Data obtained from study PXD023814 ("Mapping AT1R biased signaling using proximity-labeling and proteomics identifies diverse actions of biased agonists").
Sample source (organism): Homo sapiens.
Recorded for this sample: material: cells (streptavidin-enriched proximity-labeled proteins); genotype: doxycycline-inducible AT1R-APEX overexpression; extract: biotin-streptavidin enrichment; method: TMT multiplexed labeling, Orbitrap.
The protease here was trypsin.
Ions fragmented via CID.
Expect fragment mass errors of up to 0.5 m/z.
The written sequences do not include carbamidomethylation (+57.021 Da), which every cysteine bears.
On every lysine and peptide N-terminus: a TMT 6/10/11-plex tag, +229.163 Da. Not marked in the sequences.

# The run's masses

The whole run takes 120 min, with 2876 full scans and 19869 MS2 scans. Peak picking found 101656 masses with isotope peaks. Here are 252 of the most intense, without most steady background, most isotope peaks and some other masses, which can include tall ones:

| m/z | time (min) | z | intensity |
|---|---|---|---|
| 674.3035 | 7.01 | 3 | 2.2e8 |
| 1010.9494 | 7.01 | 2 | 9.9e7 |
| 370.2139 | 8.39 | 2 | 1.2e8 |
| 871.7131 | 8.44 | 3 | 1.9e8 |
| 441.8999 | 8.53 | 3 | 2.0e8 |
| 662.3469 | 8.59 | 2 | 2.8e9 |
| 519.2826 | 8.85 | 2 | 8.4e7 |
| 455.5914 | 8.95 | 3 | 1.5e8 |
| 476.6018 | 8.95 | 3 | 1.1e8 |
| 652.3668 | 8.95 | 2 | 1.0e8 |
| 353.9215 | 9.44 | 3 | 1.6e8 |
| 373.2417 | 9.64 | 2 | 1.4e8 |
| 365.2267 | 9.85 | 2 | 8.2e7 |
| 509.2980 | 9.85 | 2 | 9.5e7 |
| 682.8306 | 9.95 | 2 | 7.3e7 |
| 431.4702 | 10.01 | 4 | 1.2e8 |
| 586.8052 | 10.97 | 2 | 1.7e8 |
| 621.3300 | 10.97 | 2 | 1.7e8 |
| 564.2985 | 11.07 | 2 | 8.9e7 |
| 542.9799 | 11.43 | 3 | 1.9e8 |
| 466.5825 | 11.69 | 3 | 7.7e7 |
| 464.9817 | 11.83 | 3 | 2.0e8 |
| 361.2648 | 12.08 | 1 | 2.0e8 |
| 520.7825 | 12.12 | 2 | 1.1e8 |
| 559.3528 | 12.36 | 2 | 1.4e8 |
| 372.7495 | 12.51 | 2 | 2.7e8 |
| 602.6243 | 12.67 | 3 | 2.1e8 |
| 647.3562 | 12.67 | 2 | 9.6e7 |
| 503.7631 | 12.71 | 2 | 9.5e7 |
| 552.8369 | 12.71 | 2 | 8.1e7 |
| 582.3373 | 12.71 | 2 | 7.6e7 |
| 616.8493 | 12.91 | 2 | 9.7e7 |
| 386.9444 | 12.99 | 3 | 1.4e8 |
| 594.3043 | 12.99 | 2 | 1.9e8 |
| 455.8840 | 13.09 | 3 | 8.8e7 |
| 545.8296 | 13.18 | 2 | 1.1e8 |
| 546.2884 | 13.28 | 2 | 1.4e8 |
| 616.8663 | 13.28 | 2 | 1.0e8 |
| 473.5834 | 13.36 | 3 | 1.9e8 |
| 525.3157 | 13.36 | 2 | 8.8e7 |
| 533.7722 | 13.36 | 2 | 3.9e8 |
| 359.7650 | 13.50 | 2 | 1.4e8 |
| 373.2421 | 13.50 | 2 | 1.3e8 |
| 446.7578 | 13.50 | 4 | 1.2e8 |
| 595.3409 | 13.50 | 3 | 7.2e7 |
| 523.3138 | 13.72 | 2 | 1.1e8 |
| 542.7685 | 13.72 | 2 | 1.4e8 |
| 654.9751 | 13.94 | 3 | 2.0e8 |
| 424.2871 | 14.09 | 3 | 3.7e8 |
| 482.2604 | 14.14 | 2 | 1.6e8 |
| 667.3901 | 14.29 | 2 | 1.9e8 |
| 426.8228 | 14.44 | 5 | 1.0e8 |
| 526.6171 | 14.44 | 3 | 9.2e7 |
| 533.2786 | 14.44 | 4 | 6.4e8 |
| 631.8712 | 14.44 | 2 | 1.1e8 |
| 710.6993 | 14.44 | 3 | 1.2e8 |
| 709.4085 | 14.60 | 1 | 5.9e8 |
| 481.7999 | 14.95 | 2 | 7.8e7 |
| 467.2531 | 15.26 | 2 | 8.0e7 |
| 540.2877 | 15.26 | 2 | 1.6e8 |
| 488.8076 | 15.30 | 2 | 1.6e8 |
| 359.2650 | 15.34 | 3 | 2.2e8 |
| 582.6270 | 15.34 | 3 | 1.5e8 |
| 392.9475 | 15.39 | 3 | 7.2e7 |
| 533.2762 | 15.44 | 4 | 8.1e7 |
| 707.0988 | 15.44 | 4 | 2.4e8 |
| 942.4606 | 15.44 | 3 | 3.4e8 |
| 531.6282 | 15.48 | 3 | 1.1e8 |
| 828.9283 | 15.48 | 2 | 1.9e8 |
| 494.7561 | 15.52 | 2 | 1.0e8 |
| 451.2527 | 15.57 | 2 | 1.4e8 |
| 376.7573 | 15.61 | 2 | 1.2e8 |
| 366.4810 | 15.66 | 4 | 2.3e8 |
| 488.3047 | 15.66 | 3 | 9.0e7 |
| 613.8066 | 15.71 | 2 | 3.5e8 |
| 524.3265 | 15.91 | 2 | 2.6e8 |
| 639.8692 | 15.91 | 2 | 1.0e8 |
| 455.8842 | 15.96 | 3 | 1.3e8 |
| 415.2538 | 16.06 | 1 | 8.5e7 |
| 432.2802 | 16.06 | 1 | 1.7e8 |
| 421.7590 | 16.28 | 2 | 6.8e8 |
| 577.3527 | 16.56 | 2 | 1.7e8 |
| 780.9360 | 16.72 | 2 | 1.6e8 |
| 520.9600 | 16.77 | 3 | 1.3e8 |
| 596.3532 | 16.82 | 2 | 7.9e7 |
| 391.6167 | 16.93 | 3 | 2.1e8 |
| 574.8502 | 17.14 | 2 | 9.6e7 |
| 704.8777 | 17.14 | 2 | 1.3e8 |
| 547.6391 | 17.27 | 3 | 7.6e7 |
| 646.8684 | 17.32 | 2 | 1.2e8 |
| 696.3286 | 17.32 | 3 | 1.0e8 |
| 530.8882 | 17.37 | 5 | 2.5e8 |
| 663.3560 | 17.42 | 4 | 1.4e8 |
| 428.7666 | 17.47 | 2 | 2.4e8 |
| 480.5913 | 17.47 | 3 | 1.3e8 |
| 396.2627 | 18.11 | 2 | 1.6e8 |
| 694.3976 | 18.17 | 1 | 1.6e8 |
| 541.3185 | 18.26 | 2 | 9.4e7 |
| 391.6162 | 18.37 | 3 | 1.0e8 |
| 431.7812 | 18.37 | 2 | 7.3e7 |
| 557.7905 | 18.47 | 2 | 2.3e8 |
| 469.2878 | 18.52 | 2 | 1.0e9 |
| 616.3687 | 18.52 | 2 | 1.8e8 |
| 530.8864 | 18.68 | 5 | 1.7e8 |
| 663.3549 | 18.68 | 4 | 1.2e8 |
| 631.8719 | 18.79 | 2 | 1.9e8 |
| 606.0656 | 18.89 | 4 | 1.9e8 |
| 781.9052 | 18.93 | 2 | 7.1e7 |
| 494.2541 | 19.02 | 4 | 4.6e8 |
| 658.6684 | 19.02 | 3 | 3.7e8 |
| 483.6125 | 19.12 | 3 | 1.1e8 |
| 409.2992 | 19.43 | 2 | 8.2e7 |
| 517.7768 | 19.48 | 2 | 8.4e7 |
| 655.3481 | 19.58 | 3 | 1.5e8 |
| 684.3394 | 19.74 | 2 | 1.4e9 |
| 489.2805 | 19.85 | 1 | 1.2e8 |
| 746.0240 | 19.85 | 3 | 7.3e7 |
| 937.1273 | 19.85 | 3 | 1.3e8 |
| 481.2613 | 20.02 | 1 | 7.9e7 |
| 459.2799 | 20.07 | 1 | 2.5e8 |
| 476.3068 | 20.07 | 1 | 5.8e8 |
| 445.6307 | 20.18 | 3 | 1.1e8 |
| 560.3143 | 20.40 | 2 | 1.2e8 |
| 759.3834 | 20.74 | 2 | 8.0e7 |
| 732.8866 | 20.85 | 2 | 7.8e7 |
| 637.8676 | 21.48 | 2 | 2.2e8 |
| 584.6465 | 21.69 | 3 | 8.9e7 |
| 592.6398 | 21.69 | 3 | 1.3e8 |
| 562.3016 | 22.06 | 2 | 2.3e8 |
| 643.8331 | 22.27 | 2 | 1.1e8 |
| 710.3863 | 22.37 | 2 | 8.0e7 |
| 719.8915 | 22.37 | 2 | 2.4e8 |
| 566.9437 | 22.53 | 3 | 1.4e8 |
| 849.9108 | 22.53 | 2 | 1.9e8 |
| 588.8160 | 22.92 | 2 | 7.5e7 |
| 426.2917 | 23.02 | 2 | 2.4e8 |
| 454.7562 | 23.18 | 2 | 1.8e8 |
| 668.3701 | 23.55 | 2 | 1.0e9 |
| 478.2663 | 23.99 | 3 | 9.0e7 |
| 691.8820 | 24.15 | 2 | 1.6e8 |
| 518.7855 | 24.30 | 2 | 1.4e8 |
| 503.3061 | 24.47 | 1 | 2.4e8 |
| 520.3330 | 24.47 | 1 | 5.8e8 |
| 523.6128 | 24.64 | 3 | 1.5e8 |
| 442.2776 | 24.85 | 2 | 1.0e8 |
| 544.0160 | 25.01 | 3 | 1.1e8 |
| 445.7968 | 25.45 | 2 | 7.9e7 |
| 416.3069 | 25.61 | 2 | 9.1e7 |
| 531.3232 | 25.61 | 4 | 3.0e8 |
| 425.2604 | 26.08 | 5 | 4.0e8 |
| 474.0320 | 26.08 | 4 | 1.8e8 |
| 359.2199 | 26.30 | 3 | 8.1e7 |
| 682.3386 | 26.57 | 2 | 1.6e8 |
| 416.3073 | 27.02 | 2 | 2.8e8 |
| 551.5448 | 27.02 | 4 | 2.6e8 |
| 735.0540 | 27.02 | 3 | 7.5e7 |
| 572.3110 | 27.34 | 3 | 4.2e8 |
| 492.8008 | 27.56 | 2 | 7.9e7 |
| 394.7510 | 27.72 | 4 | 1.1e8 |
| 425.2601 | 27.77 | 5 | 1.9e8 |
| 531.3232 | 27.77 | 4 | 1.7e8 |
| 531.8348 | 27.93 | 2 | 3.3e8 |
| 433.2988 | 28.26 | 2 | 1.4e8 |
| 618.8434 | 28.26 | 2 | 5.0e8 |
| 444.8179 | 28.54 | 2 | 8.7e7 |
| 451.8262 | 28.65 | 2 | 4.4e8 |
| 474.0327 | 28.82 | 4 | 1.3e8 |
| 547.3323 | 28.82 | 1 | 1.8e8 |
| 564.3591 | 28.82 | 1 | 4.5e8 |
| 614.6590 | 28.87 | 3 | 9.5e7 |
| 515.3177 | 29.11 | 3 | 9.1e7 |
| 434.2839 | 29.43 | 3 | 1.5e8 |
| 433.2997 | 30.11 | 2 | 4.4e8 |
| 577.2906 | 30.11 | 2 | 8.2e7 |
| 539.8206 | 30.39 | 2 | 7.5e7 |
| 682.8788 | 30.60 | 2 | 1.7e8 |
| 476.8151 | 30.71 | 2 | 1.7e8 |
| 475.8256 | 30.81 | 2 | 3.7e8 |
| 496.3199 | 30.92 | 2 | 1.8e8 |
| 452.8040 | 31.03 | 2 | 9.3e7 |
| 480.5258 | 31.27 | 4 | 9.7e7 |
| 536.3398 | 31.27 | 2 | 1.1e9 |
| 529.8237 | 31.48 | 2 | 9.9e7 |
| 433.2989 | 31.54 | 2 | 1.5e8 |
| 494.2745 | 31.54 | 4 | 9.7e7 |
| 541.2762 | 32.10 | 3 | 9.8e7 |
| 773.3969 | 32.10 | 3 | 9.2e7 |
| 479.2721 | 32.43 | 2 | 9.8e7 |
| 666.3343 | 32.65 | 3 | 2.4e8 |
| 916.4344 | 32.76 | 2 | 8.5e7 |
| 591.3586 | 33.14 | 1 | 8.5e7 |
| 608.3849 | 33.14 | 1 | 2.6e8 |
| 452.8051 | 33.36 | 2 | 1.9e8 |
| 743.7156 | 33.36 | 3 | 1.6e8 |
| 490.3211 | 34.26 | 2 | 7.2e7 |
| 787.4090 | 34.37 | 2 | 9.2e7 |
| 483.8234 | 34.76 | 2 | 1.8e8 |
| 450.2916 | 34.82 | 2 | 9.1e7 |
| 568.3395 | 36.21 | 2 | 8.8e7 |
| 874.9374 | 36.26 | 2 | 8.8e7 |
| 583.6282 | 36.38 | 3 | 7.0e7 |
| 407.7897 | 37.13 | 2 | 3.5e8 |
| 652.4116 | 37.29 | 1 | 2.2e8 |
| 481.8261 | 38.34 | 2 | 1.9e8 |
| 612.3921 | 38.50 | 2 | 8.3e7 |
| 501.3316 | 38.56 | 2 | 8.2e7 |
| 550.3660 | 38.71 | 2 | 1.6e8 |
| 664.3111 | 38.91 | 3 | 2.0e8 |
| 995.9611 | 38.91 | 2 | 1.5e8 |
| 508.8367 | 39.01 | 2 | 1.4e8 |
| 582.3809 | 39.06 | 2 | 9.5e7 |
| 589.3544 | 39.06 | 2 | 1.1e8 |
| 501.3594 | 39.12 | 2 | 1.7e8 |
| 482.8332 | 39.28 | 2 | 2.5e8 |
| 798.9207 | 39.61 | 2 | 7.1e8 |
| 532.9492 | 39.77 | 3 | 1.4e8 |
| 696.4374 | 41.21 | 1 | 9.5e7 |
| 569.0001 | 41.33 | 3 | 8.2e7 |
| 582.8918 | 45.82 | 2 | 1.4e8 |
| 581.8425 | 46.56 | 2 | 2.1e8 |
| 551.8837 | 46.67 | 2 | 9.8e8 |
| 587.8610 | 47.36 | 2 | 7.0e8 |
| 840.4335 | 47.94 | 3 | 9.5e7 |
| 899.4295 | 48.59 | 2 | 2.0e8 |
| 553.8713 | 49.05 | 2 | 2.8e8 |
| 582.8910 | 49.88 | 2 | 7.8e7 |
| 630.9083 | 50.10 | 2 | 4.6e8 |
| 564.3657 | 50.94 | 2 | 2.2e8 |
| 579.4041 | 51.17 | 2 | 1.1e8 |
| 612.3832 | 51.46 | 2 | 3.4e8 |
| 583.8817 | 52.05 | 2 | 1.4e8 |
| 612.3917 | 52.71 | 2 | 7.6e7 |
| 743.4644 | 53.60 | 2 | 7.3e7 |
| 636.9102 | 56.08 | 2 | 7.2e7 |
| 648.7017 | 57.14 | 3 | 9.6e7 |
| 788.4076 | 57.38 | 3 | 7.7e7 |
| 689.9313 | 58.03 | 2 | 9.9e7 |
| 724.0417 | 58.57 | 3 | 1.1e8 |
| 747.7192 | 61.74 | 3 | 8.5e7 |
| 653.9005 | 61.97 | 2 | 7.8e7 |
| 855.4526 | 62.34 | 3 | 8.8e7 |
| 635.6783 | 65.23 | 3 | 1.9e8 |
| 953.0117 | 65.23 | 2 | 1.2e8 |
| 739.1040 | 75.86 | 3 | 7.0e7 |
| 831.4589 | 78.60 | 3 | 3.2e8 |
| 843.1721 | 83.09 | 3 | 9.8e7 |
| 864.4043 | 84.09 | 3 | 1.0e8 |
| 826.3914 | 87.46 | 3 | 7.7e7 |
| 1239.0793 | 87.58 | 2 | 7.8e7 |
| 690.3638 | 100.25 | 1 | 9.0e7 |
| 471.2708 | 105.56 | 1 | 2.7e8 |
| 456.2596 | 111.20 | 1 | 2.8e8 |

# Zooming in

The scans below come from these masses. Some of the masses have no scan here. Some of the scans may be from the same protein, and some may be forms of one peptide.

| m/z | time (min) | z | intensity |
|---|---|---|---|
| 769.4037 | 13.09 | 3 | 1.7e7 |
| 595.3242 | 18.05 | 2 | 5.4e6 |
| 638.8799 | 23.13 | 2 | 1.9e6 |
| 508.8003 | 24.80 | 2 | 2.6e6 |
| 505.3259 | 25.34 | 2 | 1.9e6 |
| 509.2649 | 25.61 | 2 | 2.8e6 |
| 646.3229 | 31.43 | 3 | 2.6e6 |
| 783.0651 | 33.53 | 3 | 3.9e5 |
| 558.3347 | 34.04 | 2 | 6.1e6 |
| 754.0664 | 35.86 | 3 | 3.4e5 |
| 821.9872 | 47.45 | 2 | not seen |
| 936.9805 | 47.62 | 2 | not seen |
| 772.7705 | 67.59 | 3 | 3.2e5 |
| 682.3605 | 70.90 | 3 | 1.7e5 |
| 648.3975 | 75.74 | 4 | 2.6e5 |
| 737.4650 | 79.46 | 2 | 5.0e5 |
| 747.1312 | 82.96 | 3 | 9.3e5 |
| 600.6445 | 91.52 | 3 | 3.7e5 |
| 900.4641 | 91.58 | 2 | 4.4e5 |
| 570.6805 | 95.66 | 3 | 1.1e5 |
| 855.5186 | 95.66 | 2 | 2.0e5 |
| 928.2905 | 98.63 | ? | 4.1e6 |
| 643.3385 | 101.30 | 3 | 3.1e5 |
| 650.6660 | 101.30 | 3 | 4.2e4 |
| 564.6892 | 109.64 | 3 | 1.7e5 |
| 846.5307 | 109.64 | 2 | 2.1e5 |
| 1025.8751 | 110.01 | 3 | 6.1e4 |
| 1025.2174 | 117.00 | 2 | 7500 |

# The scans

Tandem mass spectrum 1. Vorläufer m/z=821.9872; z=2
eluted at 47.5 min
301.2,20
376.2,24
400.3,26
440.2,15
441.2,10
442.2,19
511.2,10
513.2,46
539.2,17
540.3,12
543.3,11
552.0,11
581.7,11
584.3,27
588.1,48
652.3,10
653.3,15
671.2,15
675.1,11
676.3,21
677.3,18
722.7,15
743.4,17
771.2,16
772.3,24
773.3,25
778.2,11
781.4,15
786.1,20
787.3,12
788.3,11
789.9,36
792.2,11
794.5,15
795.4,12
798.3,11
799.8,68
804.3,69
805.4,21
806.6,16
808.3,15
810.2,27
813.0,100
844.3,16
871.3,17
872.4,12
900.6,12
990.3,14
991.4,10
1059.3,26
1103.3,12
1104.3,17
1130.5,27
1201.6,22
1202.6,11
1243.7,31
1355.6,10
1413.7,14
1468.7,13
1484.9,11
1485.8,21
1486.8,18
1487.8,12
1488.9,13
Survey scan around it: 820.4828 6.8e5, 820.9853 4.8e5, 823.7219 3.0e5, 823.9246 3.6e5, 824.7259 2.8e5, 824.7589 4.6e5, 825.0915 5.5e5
Peak annotations: 442.2 = y4 | 543.3 = y5 +T | 743.4 = y7 +SL | 844.3 = y8 +T | 1059.3 = y10 +SQ | 1130.5 = y11 +A | 1243.7 = y12 +L | 301.2 = b1 +A | 400.3 = b2 +V | 513.2 = b3 +L | 584.3 = b4 +A | 671.2 = b5 +S | 900.6 = b7 +QT | 1201.6 = b10 +SLT | 1468.7 = b13 +PLG | 653.3 = b5-H2O | 781.4 = b6-H2O | 813.0 = precursor-H2O^2 | 1202.6 = b10 iso1
Proposed peptide: AVLASQTSLTPLGR (0.99)
Protein: Syntaxin-binding protein 4 (STXBP4, Q6ZWJ1)

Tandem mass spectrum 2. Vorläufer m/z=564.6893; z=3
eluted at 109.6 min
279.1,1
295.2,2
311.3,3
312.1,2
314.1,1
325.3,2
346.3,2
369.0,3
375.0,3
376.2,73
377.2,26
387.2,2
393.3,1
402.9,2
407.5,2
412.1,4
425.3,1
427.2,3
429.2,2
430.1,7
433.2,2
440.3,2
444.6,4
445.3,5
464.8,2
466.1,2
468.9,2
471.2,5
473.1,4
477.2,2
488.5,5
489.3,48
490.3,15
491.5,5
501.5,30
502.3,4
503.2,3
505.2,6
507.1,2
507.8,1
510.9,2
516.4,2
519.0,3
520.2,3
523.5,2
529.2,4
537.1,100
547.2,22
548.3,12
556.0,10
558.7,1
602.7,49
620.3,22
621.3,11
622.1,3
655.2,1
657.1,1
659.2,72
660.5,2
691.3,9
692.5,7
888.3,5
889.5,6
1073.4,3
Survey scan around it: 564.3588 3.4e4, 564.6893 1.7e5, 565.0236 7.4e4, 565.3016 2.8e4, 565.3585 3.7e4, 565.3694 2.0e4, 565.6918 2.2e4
Peak annotations: 376.2 = y1 +K | 489.3 = y2 +I | 620.3 = y3 +M | 691.3 = y4 +A | 402.9 = y5^2 +I | 501.5 = b7^2 | 537.1 = b8^2 +A | 602.7 = b9^2 +M | 659.2 = b10^2 +I | 430.1 = b2-H2O | 490.3 = y2 iso1 | 621.3 = y3 iso1
Proposed peptide: FALVEVIAMIK (0.98)
Protein: Cytoplasmic FMR1-interacting protein 1 (CYFIP1, Q7L576)

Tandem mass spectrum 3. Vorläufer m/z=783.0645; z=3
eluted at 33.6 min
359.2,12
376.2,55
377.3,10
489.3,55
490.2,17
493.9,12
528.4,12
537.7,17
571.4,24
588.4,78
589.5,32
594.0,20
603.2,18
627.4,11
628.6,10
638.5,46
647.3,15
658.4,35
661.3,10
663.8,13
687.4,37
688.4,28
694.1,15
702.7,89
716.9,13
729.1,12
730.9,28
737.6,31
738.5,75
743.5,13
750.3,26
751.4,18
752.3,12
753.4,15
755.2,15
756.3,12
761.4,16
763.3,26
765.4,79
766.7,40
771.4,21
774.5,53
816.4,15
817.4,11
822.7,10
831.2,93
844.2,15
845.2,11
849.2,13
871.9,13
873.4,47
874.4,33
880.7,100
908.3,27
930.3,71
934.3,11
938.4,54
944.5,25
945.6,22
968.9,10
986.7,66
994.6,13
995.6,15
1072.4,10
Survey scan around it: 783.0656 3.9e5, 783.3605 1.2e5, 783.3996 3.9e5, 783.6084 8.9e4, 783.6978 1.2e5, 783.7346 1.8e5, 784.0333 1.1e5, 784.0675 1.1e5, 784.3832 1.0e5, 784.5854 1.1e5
Peak annotations: 376.2 = y1 +K | 489.3 = y2 +L | 588.4 = y3 +V | 687.4 = y4 +V | 816.4 = y5 +E | 944.5 = y7 +AG | 750.3 = y12^2 | 849.2 = b6 | 603.2 = b9^2 +HSM | 702.7 = b11^2 +AQ | 737.6 = b12^2 +A | 766.7 = b13^2 +G | 880.7 = b15^2 +EV | 930.3 = b16^2 +V | 986.7 = b17^2 +L | 359.2 = y1-NH3 | 571.4 = y3-NH3 | 831.2 = b14^2 or b6-H2O | 377.3 = y1 iso1 | 490.2 = y2 iso1 | 589.5 = y3 iso1
Proposed peptide: SGACEDHSMAQAGEVVLK (0.99)
Protein: Copper-transporting ATPase 1 (ATP7A, Q04656)

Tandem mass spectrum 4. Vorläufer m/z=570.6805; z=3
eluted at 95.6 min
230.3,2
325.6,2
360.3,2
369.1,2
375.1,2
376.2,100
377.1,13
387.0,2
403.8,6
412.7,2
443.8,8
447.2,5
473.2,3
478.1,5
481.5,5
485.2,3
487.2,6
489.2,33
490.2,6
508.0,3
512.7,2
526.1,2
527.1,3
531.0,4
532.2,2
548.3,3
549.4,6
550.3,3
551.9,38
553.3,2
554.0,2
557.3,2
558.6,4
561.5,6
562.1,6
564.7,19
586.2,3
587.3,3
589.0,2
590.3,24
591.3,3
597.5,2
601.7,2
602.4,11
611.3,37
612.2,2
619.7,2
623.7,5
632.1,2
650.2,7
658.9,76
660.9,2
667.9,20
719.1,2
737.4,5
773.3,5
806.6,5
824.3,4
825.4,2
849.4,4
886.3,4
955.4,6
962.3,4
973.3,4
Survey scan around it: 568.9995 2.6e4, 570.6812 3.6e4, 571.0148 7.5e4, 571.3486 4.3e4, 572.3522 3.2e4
Peak annotations: 376.2 = y1 +K | 489.2 = y2 +I | 590.3 = y3 +T | 737.4 = y4 +F | 824.3 = y5 +S | 773.3 = b5 | 487.2 = b7^2 +LS | 611.3 = b9^2 +FT | 667.9 = b10^2 +I | 551.9 = b8-H2O^2 | 602.4 = b9-H2O^2 | 658.9 = b10-H2O^2 | 564.7 = precursor-H2O^3 | 377.1 = y1 iso1 | 490.2 = y2 iso1 | 591.3 = y3 iso1 | 825.4 = y5 iso1
Proposed peptide: MGIEILSFTIK (0.99)
Protein: Flotillin-2 (FLOT2, Q14254)

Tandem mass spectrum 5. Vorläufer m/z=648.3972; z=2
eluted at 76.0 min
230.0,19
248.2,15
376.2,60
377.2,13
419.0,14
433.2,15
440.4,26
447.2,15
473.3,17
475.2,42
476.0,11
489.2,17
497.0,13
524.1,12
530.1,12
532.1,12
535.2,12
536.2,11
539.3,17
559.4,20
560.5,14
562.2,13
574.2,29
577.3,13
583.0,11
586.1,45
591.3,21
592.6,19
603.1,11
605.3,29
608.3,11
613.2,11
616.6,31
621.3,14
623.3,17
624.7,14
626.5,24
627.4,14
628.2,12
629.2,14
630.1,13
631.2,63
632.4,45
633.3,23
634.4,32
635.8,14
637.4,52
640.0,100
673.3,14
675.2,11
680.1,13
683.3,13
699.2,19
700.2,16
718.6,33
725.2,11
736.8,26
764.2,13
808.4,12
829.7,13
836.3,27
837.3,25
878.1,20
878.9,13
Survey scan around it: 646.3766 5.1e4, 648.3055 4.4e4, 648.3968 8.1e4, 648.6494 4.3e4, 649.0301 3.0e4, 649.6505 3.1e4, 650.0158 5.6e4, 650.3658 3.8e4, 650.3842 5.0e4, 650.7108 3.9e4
Peak annotations: -
Proposed peptide: not identified

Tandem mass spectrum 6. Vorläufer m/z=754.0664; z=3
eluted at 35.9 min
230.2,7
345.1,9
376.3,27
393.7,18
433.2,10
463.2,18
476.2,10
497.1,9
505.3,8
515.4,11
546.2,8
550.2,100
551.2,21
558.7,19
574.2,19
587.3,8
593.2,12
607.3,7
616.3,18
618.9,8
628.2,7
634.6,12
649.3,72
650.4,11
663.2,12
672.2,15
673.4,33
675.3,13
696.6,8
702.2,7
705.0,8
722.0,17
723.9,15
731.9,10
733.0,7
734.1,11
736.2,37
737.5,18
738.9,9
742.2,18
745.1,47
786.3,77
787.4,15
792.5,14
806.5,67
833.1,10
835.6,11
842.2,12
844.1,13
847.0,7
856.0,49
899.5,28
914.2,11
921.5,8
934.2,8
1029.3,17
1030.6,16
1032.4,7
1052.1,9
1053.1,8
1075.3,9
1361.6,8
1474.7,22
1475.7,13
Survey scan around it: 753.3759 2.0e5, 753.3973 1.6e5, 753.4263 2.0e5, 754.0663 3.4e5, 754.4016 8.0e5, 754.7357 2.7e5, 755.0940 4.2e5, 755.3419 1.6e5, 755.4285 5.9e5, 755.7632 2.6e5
Peak annotations: 376.3 = y1 +K | 463.2 = y2 +S | 550.2 = y3 +S | 649.3 = y4 +V | 899.5 = y6 +LH | 616.3 = y10^2 | 844.1 = y14^2 | 345.1 = b1 +D | 230.2 = b2^2 +N | 574.2 = b3 +D | 1029.3 = b7 | 515.4 = b7^2 | 558.7 = b8^2 +S | 1361.6 = b11 +SSA | 806.5 = b13^2 +LH | 856.0 = b14^2 +V | 607.3 = y10-H2O^2 | 593.2 = b9-H2O^2 | 672.2 = b11-H2O^2 | 847.0 = b14-H2O^2 | 546.2 = a3 | 393.7 = y5^2 or b5^2 | 673.4 = b4 or y11^2 | 786.3 = b5 or y5 | 1474.7 = y12 or b12 | 551.2 = y3 iso1 | 650.4 = y4 iso1
Proposed peptide: DNDVIQDSSSALHVSSK (0.99)
Protein: Zinc finger FYVE domain-containing protein 16 (ZFYVE16, Q7Z3T8)

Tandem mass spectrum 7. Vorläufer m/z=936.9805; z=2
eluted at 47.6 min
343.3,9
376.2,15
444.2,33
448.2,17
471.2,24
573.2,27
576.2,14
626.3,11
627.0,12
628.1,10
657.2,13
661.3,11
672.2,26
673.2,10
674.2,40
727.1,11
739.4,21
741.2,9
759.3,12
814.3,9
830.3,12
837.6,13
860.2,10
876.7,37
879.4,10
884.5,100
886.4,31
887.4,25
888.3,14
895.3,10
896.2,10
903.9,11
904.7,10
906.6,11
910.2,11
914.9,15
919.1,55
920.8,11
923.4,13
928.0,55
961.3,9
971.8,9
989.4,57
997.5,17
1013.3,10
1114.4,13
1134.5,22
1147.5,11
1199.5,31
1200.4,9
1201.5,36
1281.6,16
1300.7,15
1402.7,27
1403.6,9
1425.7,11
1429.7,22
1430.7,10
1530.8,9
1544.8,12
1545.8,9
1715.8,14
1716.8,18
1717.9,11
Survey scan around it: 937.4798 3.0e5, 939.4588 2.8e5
Peak annotations: 448.2 = y3 +SWR | 674.2 = y5 +PE | 884.5 = y7 +PI | 1013.3 = y8 +E | 1114.4 = y9 +T | 1201.5 = y10 +S | 1300.7 = y11 +V | 1429.7 = y12 +E | 1544.8 = y13 +D | 444.2 = b2 +VD | 573.2 = b3 +E | 672.2 = b4 +V | 759.3 = b5 +S | 989.4 = b7 +TE | 1199.5 = b9 +PI | 1425.7 = b11 +PE | 657.2 = y5-NH3 | 741.2 = b5-H2O | 928.0 = precursor-H2O^2 | 673.2 = b4 iso1 | 1200.4 = b9 iso1 | 1430.7 = y12 iso1 | 1545.8 = y13 iso1
Proposed peptide: VDEVSTEPIPESWR (0.99)
Protein: Long-chain fatty acid transport protein 2 (SLC27A2, O14975)

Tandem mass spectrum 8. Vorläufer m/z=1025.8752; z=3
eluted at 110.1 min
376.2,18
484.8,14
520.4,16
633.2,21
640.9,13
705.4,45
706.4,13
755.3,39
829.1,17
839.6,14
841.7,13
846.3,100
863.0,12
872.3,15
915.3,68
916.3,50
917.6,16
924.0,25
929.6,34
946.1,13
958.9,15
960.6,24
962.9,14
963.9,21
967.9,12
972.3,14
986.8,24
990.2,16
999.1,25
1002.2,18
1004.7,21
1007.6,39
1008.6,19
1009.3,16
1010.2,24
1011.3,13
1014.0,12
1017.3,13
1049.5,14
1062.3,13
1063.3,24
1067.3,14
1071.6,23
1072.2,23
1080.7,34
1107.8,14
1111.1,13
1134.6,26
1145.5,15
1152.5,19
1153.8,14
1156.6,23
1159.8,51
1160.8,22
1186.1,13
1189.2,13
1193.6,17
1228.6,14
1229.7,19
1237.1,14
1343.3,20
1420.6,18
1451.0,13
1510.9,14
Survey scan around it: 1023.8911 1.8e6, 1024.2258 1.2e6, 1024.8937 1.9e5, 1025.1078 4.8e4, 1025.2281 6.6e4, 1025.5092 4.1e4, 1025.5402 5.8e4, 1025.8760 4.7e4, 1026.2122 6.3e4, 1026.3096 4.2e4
Peak annotations: 1420.6 = y13 | 962.9 = y17^2 | 839.6 = b5 | 484.8 = b6^2 +E | 520.4 = b7^2 +A | 1152.5 = b8 +I | 640.9 = b9^2 +Q | 705.4 = b10^2 +E | 755.3 = b11^2 +V | 872.3 = b13^2 +FS | 929.6 = b14^2 +D | 986.8 = b15^2 +N | 1080.7 = b17^2 +ST | 1343.3 = b22^2 | 1159.8 = y21-H2O^2 | 863.0 = b13-H2O^2 | 1071.6 = b17-H2O^2
Proposed peptide: LLHFVEAIQEVFSDNSTPLSN[Deamidated]LSER (0.60); LLHFVEAIQEVFSDNSTPLSNLSER via the M+1 peak (0.20); LLHFVEAIQEVFSDN[Deamidated]STPLSNLSER (0.10)
Deamidation and a 13C precursor both add about 1 Da.
Protein: Syntaxin-binding protein 4 (STXBP4, Q6ZWJ1)

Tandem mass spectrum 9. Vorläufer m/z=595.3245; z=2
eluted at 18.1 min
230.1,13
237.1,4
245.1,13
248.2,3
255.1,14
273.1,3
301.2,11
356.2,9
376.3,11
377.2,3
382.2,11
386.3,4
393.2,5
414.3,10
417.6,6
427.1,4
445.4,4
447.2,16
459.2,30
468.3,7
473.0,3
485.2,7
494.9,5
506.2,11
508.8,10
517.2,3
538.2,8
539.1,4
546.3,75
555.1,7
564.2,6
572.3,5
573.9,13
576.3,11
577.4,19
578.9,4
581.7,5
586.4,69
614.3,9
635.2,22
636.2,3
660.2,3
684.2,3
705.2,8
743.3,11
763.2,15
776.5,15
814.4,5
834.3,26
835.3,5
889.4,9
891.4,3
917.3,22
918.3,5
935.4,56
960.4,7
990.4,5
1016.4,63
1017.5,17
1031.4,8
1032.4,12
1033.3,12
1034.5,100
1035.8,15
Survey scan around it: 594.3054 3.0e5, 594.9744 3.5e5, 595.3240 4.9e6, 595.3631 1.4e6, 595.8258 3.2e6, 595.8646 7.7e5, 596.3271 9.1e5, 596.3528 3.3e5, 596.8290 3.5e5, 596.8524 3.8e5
Peak annotations: 255.1 = y2 +VH | 356.2 = y3 +T | 427.1 = y4 +A | 555.1 = y5 +Q | 684.2 = y6 +E | 393.2 = b1 +Y | 506.2 = b2 +I | 635.2 = b3 +E | 763.2 = b4 +Q | 834.3 = b5 +A | 935.4 = b6 +T | 1034.5 = b7 +V | 237.1 = y2-H2O | 538.2 = y5-NH3 | 1016.4 = b7-H2O | 586.4 = precursor-H2O^2 | 636.2 = b3 iso1 | 835.3 = b5 iso1
Proposed peptide: YIEQATVH (0.99)
Protein: Cytoplasmic FMR1-interacting protein 1 (CYFIP1, Q7L576) (or a close relative)

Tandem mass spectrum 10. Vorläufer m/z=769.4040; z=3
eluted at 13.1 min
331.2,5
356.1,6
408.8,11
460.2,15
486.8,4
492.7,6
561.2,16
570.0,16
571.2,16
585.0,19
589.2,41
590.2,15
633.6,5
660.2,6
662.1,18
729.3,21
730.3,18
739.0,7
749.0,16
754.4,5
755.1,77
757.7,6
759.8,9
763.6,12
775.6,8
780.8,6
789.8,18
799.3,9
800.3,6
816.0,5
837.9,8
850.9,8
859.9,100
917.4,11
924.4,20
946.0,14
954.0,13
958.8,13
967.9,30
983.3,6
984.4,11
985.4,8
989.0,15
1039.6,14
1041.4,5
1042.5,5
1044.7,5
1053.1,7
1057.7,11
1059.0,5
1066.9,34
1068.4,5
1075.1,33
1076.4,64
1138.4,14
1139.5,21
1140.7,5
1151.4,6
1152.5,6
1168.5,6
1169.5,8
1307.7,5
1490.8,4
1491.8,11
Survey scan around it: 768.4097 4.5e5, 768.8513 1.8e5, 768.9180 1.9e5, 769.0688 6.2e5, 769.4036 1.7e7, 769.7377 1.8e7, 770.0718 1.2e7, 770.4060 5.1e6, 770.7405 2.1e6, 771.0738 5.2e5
Peak annotations: 729.3 = y7 | 984.4 = y10 +PGT | 492.7 = y10^2 | 1041.4 = y11 +G | 1138.4 = y12 +P | 570.0 = y12^2 | 1490.8 = y16 | 859.9 = y18^2 +AR | 924.4 = y19^2 +E | 989.0 = y20^2 +E | 331.2 = b1 +T | 460.2 = b2 +E | 589.2 = b3 +E | 660.2 = b4 +A | 408.8 = b5^2 +R | 1168.5 = b9 | 585.0 = b9^2 | 633.6 = b10^2 +P | 662.1 = b11^2 +G | 739.0 = b13^2 +PG | 789.8 = b14^2 +T | 837.9 = b15^2 +P | 917.4 = b17^2 +TG | 967.9 = b18^2 +T | 1066.9 = b20^2 +PT | 799.3 = b5-NH3 | 1151.4 = b9-NH3 | 1057.7 = b20-H2O^2 | 850.9 = y18-NH3^2 or y18-H2O^2 | 763.6 = precursor-H2O^3 | 590.2 = b3 iso1 | 800.3 = b5-NH3 iso1 | 985.4 = y10 iso1
Proposed peptide: TEEARPSPAPGPGTPTGTPTR (0.99)
Protein: TBC1 domain family member 10B (TBC1D10B, Q4KMP7)

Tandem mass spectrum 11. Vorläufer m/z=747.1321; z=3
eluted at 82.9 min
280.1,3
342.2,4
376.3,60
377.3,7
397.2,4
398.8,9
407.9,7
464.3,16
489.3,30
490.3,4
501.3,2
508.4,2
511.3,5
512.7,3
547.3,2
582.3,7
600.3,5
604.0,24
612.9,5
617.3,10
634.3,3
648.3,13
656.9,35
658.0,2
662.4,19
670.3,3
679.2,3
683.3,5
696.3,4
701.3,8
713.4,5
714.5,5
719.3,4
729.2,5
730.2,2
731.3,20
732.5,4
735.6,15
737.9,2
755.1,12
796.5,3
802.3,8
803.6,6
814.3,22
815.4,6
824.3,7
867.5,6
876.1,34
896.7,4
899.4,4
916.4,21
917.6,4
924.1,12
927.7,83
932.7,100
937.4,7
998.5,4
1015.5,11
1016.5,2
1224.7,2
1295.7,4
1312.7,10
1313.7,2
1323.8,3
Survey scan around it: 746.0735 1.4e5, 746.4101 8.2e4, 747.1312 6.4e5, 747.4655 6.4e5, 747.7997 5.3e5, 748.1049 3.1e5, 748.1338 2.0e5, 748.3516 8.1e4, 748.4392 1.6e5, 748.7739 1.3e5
Peak annotations: 376.3 = y1 +K | 489.3 = y2 +I | 617.3 = y3 +Q | 731.3 = y4 +N | 916.4 = y6 +NA | 1015.5 = y7 +V | 1312.7 = y10 +PSI | 656.9 = y10^2 | 501.3 = b3 +TVA | 701.3 = b5 +VT | 814.3 = b6 +I | 927.7 = b7 +I | 464.3 = b7^2 | 1224.7 = b10 +PSI | 612.9 = b10^2 | 1323.8 = b11 +V | 662.4 = b11^2 | 755.1 = b13^2 +NA | 876.1 = b15^2 +NQ | 932.7 = b16^2 +I | 899.4 = y6-NH3 | 998.5 = y7-NH3 | 582.3 = b4-H2O | 683.3 = b5-H2O | 796.5 = b6-H2O | 547.3 = b9-H2O^2 | 604.0 = b10-H2O^2 | 648.3 = y10-NH3^2 or y10-H2O^2 | 377.3 = y1 iso1 | 490.3 = y2 iso1 | 732.5 = y4 iso1 | 815.4 = b6 iso1 | 1016.5 = y7 iso1 | 1313.7 = y10 iso1
Proposed peptide: TVAVTIIPSIVNANQIK (0.99)
Protein: Copper-transporting ATPase 1 (ATP7A, Q04656)

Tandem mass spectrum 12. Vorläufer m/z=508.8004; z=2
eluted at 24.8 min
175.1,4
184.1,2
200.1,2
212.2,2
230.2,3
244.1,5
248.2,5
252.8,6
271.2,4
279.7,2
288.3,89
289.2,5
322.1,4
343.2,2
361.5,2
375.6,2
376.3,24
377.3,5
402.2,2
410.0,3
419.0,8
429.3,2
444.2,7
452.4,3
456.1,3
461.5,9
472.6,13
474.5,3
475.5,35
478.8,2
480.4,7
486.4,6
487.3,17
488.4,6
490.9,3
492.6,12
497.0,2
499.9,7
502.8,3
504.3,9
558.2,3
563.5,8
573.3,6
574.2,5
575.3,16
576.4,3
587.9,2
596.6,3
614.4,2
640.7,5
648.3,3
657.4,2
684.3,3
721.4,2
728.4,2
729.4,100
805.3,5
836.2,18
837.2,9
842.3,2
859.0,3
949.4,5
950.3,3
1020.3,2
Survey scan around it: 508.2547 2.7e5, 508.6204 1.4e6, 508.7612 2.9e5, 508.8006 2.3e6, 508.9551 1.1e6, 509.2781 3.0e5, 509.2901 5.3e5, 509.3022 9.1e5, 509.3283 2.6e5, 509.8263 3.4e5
Peak annotations: 175.1 = y1 +R | 288.3 = y2 +L | 573.3 = y5 +AVD | 444.2 = b2 +VD | 614.4 = b4 +AV | 729.4 = b5 +D | 271.2 = y2-NH3 | 487.3 = a3 | 499.9 = precursor-H2O^2
Proposed peptide: VDAVDLR (0.50); anything else (0.50)
Protein: Zinc finger FYVE domain-containing protein 16 (ZFYVE16, Q7Z3T8), if the peptide is right

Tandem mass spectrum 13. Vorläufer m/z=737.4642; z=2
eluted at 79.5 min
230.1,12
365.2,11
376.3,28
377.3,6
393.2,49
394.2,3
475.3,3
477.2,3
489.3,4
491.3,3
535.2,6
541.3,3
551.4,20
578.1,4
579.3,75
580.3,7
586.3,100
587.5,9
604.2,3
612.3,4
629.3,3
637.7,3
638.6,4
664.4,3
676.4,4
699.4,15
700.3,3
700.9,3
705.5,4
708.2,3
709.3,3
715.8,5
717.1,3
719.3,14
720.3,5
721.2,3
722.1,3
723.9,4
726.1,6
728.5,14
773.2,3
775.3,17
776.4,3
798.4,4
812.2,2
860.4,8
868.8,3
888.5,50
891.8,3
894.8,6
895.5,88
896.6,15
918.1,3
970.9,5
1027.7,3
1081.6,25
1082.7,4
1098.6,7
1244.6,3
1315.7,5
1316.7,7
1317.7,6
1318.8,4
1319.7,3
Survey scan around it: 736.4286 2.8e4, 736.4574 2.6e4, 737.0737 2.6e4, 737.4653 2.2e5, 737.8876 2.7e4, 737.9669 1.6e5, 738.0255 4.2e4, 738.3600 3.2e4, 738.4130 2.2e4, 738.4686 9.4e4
Peak annotations: 376.3 = y1 +K | 489.3 = y2 +L | 586.3 = y3 +P | 699.4 = y4 +I | 895.5 = y6 +PV | 1081.6 = y7 +W | 541.3 = y7^2 | 393.2 = b1 +Y | 579.3 = b2 +W | 676.4 = b3 +P | 775.3 = b4 +V | 888.5 = b5 +I | 1098.6 = b7 +PL | 365.2 = a1 | 551.4 = a2 | 860.4 = a5 | 728.5 = precursor-H2O^2 | 377.3 = y1 iso1 | 394.2 = b1 iso1 | 580.3 = b2 iso1 | 587.5 = y3 iso1 | 700.3 = y4 iso1 | 776.4 = b4 iso1 | 896.6 = y6 iso1 | 1082.7 = y7 iso1
Proposed peptide: YWPVIPLK (0.99)
Protein: Gem-associated protein 8 (GEMIN8, Q9NWZ8)

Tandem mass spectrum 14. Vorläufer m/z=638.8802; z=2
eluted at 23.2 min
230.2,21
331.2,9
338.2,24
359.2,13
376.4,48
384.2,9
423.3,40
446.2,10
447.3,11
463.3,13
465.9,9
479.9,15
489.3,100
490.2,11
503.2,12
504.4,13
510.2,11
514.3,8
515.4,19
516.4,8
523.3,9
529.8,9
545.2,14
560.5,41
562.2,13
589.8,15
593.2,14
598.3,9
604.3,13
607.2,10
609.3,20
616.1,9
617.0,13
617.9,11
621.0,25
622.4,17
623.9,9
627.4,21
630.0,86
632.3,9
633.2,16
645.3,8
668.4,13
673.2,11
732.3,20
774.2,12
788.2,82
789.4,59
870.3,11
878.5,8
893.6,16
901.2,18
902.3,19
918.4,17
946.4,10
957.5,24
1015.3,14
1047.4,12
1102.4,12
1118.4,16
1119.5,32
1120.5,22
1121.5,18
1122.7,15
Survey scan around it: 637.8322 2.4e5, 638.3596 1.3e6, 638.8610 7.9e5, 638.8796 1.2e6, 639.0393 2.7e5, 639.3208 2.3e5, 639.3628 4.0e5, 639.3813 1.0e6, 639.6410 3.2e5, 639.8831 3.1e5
Peak annotations: 489.3 = y2 +LK | 604.3 = y3 +D | 732.3 = y4 +Q | 918.4 = y6 +SV | 446.2 = b2 +ES | 545.2 = b3 +V | 673.2 = b4 +Q | 788.2 = b5 +D | 359.2 = b1 or y1-NH3 | 630.0 = precursor-H2O^2 | 490.2 = y2 iso1
Proposed peptide: ESVQDLK (0.95)
Protein: Syntaxin-binding protein 4 (STXBP4, Q6ZWJ1)

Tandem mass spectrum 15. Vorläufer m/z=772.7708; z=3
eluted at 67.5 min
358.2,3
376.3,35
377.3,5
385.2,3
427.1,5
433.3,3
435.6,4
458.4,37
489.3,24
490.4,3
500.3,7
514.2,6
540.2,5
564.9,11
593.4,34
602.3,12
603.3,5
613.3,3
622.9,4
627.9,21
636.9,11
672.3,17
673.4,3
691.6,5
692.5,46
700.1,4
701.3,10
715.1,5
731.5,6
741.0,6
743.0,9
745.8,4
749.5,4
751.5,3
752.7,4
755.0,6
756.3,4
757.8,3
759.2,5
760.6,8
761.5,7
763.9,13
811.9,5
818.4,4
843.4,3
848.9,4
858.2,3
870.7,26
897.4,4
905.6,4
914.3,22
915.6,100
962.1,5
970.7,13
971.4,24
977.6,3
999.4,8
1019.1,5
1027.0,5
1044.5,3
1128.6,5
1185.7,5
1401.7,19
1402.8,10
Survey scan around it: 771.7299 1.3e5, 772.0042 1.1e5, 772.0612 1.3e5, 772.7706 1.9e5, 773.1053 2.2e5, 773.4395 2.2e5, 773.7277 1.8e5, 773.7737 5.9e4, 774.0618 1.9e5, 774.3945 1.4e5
Peak annotations: 376.3 = y1 +K | 489.3 = y2 +I | 602.3 = y3 +L | 731.5 = y4 +E | 818.4 = y5 +S | 915.6 = y6 +P | 458.4 = y6^2 | 1044.5 = y7 +E | 672.3 = b4 | 999.4 = b7 +VVE | 1128.6 = b8 +E | 564.9 = b8^2 | 1185.7 = b9 +G | 593.4 = b9^2 | 636.9 = b10^2 +S | 1401.7 = b11 +E | 701.3 = b11^2 | 914.3 = b15^2 | 358.2 = y1-H2O | 897.4 = y6-H2O | 627.9 = b10-H2O^2 | 692.5 = b11-H2O^2 | 870.7 = b6 or y14-H2O^2 | 971.4 = b16^2 or a7 | 377.3 = y1 iso1 | 490.4 = y2 iso1 | 603.3 = y3 iso1 | 673.4 = b4 iso1 | 1402.8 = b11 iso1
Proposed peptide: SELIVVEEGSEPSELIK (0.99)
Protein: Scinderin (SCIN, Q9Y6U3)

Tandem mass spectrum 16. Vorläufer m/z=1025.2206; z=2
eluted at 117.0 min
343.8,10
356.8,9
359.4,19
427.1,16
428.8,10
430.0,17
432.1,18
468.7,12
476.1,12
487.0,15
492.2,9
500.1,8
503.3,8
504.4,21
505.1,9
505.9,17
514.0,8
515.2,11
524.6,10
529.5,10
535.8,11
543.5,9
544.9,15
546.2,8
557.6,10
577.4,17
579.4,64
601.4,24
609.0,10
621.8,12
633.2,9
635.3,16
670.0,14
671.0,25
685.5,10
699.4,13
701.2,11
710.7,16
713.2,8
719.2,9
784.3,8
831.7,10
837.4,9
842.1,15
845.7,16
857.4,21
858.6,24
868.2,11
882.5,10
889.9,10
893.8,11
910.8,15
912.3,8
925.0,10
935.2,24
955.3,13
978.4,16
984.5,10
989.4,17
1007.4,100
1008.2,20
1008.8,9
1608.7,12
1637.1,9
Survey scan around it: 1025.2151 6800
Peak annotations: -
Proposed peptide: no reliable match

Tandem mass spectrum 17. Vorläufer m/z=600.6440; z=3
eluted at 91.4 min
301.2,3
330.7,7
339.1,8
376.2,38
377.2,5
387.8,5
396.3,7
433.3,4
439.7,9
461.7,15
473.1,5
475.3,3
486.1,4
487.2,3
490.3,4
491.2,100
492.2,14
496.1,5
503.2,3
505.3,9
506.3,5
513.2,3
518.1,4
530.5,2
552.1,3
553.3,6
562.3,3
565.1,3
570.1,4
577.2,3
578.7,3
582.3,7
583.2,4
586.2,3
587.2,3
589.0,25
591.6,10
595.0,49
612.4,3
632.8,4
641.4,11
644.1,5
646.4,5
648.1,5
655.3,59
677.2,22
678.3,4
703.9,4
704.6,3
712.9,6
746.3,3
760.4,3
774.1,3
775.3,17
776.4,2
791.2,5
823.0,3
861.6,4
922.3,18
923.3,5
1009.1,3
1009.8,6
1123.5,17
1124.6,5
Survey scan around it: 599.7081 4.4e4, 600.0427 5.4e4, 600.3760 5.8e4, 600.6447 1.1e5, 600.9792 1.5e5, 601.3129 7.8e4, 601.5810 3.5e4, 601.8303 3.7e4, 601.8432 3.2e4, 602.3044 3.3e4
Peak annotations: 376.2 = y1 +K | 491.2 = y2 +D | 677.2 = y3 +W | 339.1 = y3^2 | 791.2 = y4 +N | 439.7 = y5^2 +S | 513.2 = y6^2 +F | 578.7 = y7^2 +M | 775.3 = b4 | 922.3 = b5 +F | 461.7 = b5^2 | 505.3 = b6^2 +S | 1123.5 = b7 +N | 655.3 = b8^2 +W | 595.0 = precursor-H2O^3 | 377.2 = y1 iso1 | 492.2 = y2 iso1 | 678.3 = y3 iso1 | 776.4 = b4 iso1 | 923.3 = b5 iso1 | 1124.6 = b7 iso1
Proposed peptide: WLDMFSNWDK (0.99)
Protein: TBC1 domain family member 10B (TBC1D10B, Q4KMP7)

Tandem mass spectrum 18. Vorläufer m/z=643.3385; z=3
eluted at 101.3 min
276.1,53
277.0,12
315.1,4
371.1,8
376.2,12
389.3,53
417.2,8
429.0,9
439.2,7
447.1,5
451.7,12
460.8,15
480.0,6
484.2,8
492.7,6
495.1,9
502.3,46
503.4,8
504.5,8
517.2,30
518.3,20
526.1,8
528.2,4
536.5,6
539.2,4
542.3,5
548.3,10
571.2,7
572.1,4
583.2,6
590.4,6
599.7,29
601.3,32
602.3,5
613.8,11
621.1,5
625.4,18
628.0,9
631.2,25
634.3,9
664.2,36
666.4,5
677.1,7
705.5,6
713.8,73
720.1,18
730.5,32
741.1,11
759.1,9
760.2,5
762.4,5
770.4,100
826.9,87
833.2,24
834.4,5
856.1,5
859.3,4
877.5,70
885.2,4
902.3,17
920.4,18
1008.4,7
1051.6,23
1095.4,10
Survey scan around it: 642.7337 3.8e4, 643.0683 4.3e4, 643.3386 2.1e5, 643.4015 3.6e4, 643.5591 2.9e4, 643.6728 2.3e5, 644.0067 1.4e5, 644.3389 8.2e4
Peak annotations: 276.1 = y2 +TR | 389.3 = y3 +L | 502.3 = y4 +I | 601.3 = y5 +V | 730.5 = y6 +E | 439.2 = y7^2 +F | 1008.4 = y8 +M | 1095.4 = y9 +S | 548.3 = y9^2 | 720.1 = b4 | 833.2 = b5 +L | 920.4 = b6 +S | 1051.6 = b7 +M | 526.1 = b7^2 | 599.7 = b8^2 +F | 664.2 = b9^2 +E | 770.4 = b11^2 +VI | 826.9 = b12^2 +L | 371.1 = y3-H2O | 484.2 = y4-H2O | 517.2 = b7-H2O^2 | 713.8 = b10^2 or y12^2 | 877.5 = y7 or b13^2 | 602.3 = y5 iso1
Proposed peptide: LCCGLSMFEVILTR (0.99)
Protein: Cytoplasmic FMR1-interacting protein 1 (CYFIP1, Q7L576) (or a close relative)

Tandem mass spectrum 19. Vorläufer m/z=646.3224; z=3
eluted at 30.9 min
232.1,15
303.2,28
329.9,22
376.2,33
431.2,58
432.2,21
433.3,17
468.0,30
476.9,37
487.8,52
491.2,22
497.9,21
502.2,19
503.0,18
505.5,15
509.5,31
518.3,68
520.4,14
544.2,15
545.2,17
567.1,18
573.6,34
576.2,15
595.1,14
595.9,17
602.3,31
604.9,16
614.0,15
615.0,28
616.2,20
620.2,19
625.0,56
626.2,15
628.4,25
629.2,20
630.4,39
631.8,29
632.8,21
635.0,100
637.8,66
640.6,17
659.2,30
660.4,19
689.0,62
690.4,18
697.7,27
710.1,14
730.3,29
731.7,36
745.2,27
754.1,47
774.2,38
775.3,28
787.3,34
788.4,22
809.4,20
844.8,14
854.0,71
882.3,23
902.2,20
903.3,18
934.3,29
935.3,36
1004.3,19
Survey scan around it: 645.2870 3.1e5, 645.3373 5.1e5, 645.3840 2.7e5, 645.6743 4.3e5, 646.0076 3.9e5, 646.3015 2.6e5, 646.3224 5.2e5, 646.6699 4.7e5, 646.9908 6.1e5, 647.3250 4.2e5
Peak annotations: 232.1 = y2 +GR | 303.2 = y3 +A | 431.2 = y4 +Q | 544.2 = y5 +I | 659.2 = y6 +D | 774.2 = y7 +D | 502.2 = y9^2 +TQ | 576.2 = y10^2 +F | 545.2 = b3 +LSD | 602.3 = b4 +G | 730.3 = b5 +Q | 787.3 = b6 +G | 518.3 = b8^2 +FT | 754.1 = y14^2 or b12^2 | 432.2 = y4 iso1 | 788.4 = b6 iso1
Proposed peptide: LSDGQGFTQDDIQAGR (0.99)
Protein: Chondroitin sulfate proteoglycan 4 (CSPG4, Q6UVK1)

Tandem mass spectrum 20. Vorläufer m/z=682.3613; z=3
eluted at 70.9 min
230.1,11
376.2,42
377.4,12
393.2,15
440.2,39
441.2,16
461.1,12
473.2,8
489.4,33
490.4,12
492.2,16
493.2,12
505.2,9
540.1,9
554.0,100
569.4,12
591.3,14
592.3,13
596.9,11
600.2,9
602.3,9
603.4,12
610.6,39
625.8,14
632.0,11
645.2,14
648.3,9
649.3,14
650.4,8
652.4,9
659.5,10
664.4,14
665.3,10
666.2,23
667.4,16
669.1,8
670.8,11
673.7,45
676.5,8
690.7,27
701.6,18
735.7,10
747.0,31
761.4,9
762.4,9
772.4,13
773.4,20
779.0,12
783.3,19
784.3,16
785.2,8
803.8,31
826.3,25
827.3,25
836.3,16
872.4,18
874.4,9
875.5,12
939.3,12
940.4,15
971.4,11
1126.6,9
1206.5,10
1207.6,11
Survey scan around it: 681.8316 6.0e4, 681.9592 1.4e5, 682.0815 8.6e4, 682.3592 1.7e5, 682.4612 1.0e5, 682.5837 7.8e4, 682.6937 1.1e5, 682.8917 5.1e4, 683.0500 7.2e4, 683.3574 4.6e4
Peak annotations: 440.2 = y4 | 666.2 = y6 +II | 826.3 = y7 +C | 939.3 = y8 +L | 632.0 = y11^2 +HGE | 783.3 = b4 | 489.4 = b6^2 +HG | 554.0 = b7^2 +E | 610.6 = b8^2 +L | 690.7 = b9^2 +C | 747.0 = b10^2 +I | 803.8 = b11^2 +I | 648.3 = y6-H2O | 649.3 = y6-NH3 | 676.5 = precursor-H2O^3 | 441.2 = y4 iso1 | 650.4 = y6-NH3 iso1
Proposed peptide: VFFCHGELCIIPAPR (0.85); anything else (0.15)
Protein: Protein ecdysoneless homolog (ECD, O95905)

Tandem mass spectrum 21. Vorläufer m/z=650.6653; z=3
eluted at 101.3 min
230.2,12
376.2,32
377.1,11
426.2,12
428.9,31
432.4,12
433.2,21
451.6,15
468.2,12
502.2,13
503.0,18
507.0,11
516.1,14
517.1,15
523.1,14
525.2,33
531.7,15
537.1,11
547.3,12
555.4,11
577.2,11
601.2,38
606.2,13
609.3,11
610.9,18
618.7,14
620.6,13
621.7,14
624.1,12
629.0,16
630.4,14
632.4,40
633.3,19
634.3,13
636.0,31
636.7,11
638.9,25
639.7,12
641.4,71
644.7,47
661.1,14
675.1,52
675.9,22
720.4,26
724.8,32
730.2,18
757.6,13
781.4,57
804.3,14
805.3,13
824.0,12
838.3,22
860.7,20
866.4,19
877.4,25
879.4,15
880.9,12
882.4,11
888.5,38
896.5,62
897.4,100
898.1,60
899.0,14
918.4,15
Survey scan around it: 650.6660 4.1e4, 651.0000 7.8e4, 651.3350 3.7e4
Peak annotations: 502.2 = y4 | 601.2 = y5 +V | 804.3 = y13^2 | 720.4 = b4 | 675.1 = b9^2 | 781.4 = b11^2 +VI | 838.3 = b12^2 +L | 888.5 = b13^2 +T | 724.8 = b10^2 or y12^2
Proposed peptide: LCCGLSMFEVILTR and a sodium ion in place of a proton (+21.982 Da), position not fixed by the fragments (0.40); anything else (0.60)
Protein: Cytoplasmic FMR1-interacting protein 1 (CYFIP1, Q7L576) (or a close relative), if the peptide is right

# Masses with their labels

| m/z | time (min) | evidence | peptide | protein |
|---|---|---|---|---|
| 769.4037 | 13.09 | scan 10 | TEEARPSPAPGPGTPTGTPTR | TBC1D10B |
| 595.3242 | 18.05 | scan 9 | YIEQATVH | CYFIP1 (or a close relative) |
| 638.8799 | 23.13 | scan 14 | ESVQDLK | STXBP4 |
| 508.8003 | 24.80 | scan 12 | VDAVDLR (uncertain) | ZFYVE16, if the peptide is right |
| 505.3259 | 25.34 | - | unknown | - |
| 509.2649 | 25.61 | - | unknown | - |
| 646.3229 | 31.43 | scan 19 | LSDGQGFTQDDIQAGR | CSPG4 |
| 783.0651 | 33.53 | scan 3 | SGACEDHSMAQAGEVVLK | ATP7A |
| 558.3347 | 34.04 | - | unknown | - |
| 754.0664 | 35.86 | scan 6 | DNDVIQDSSSALHVSSK | ZFYVE16 |
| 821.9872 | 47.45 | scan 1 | AVLASQTSLTPLGR | STXBP4 |
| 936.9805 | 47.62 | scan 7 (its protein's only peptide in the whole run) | VDEVSTEPIPESWR | SLC27A2 (rests on one peptide) |
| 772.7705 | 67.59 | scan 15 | SELIVVEEGSEPSELIK | SCIN |
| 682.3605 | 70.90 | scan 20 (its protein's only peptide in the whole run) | VFFCHGELCIIPAPR | ECD (rests on one peptide) |
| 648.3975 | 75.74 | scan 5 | unknown | - |
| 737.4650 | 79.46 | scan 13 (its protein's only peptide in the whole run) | YWPVIPLK | GEMIN8 (rests on one peptide) |
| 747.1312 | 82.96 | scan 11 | TVAVTIIPSIVNANQIK | ATP7A |
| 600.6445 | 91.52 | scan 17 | WLDMFSNWDK | TBC1D10B |
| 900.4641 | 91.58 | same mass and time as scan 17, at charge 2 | WLDMFSNWDK | TBC1D10B |
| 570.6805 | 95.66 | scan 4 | MGIEILSFTIK | FLOT2 |
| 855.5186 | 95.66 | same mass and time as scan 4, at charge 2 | MGIEILSFTIK | FLOT2 |
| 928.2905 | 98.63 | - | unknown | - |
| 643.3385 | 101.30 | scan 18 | LCCGLSMFEVILTR | CYFIP1 (or a close relative) |
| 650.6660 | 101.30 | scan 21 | LCCGLSMFEVILTR with a sodium ion in place of a proton (+21.982 Da) (unlocalised) (only a guess) | CYFIP1 (or a close relative), if the peptide is right |
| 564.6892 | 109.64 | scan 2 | FALVEVIAMIK | CYFIP1 |
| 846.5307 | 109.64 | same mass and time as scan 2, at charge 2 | FALVEVIAMIK | CYFIP1 |
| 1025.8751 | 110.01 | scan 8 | LLHFVEAIQEVFSDNSTPLSN[Deamidated]LSER (uncertain) | STXBP4 |
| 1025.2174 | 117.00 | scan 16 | unknown | - |

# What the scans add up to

- Scans 1, 8 and 14: 3 peptides of Syntaxin-binding protein 4 (STXBP4, Q6ZWJ1). These scans cover residues 397-403, 430-454 and 456-469 of its 553 residues.
- Scans 2, 9 and 18: 3 peptides of Cytoplasmic FMR1-interacting protein 1 (CYFIP1, Q7L576). These scans cover residues 59-66, 449-459 and 1086-1099 of its 1253 residues. 2 of the peptides could also come from a close relative. Scan 21 may belong here too.
- Scans 3 and 11: 2 peptides of Copper-transporting ATPase 1 (ATP7A, Q04656). These scans cover residues 124-140 and 157-174 of its 1500 residues.
- Scans 10 and 17: 2 peptides of TBC1 domain family member 10B (TBC1D10B, Q4KMP7). These scans cover residues 135-155 and 335-344 of its 808 residues.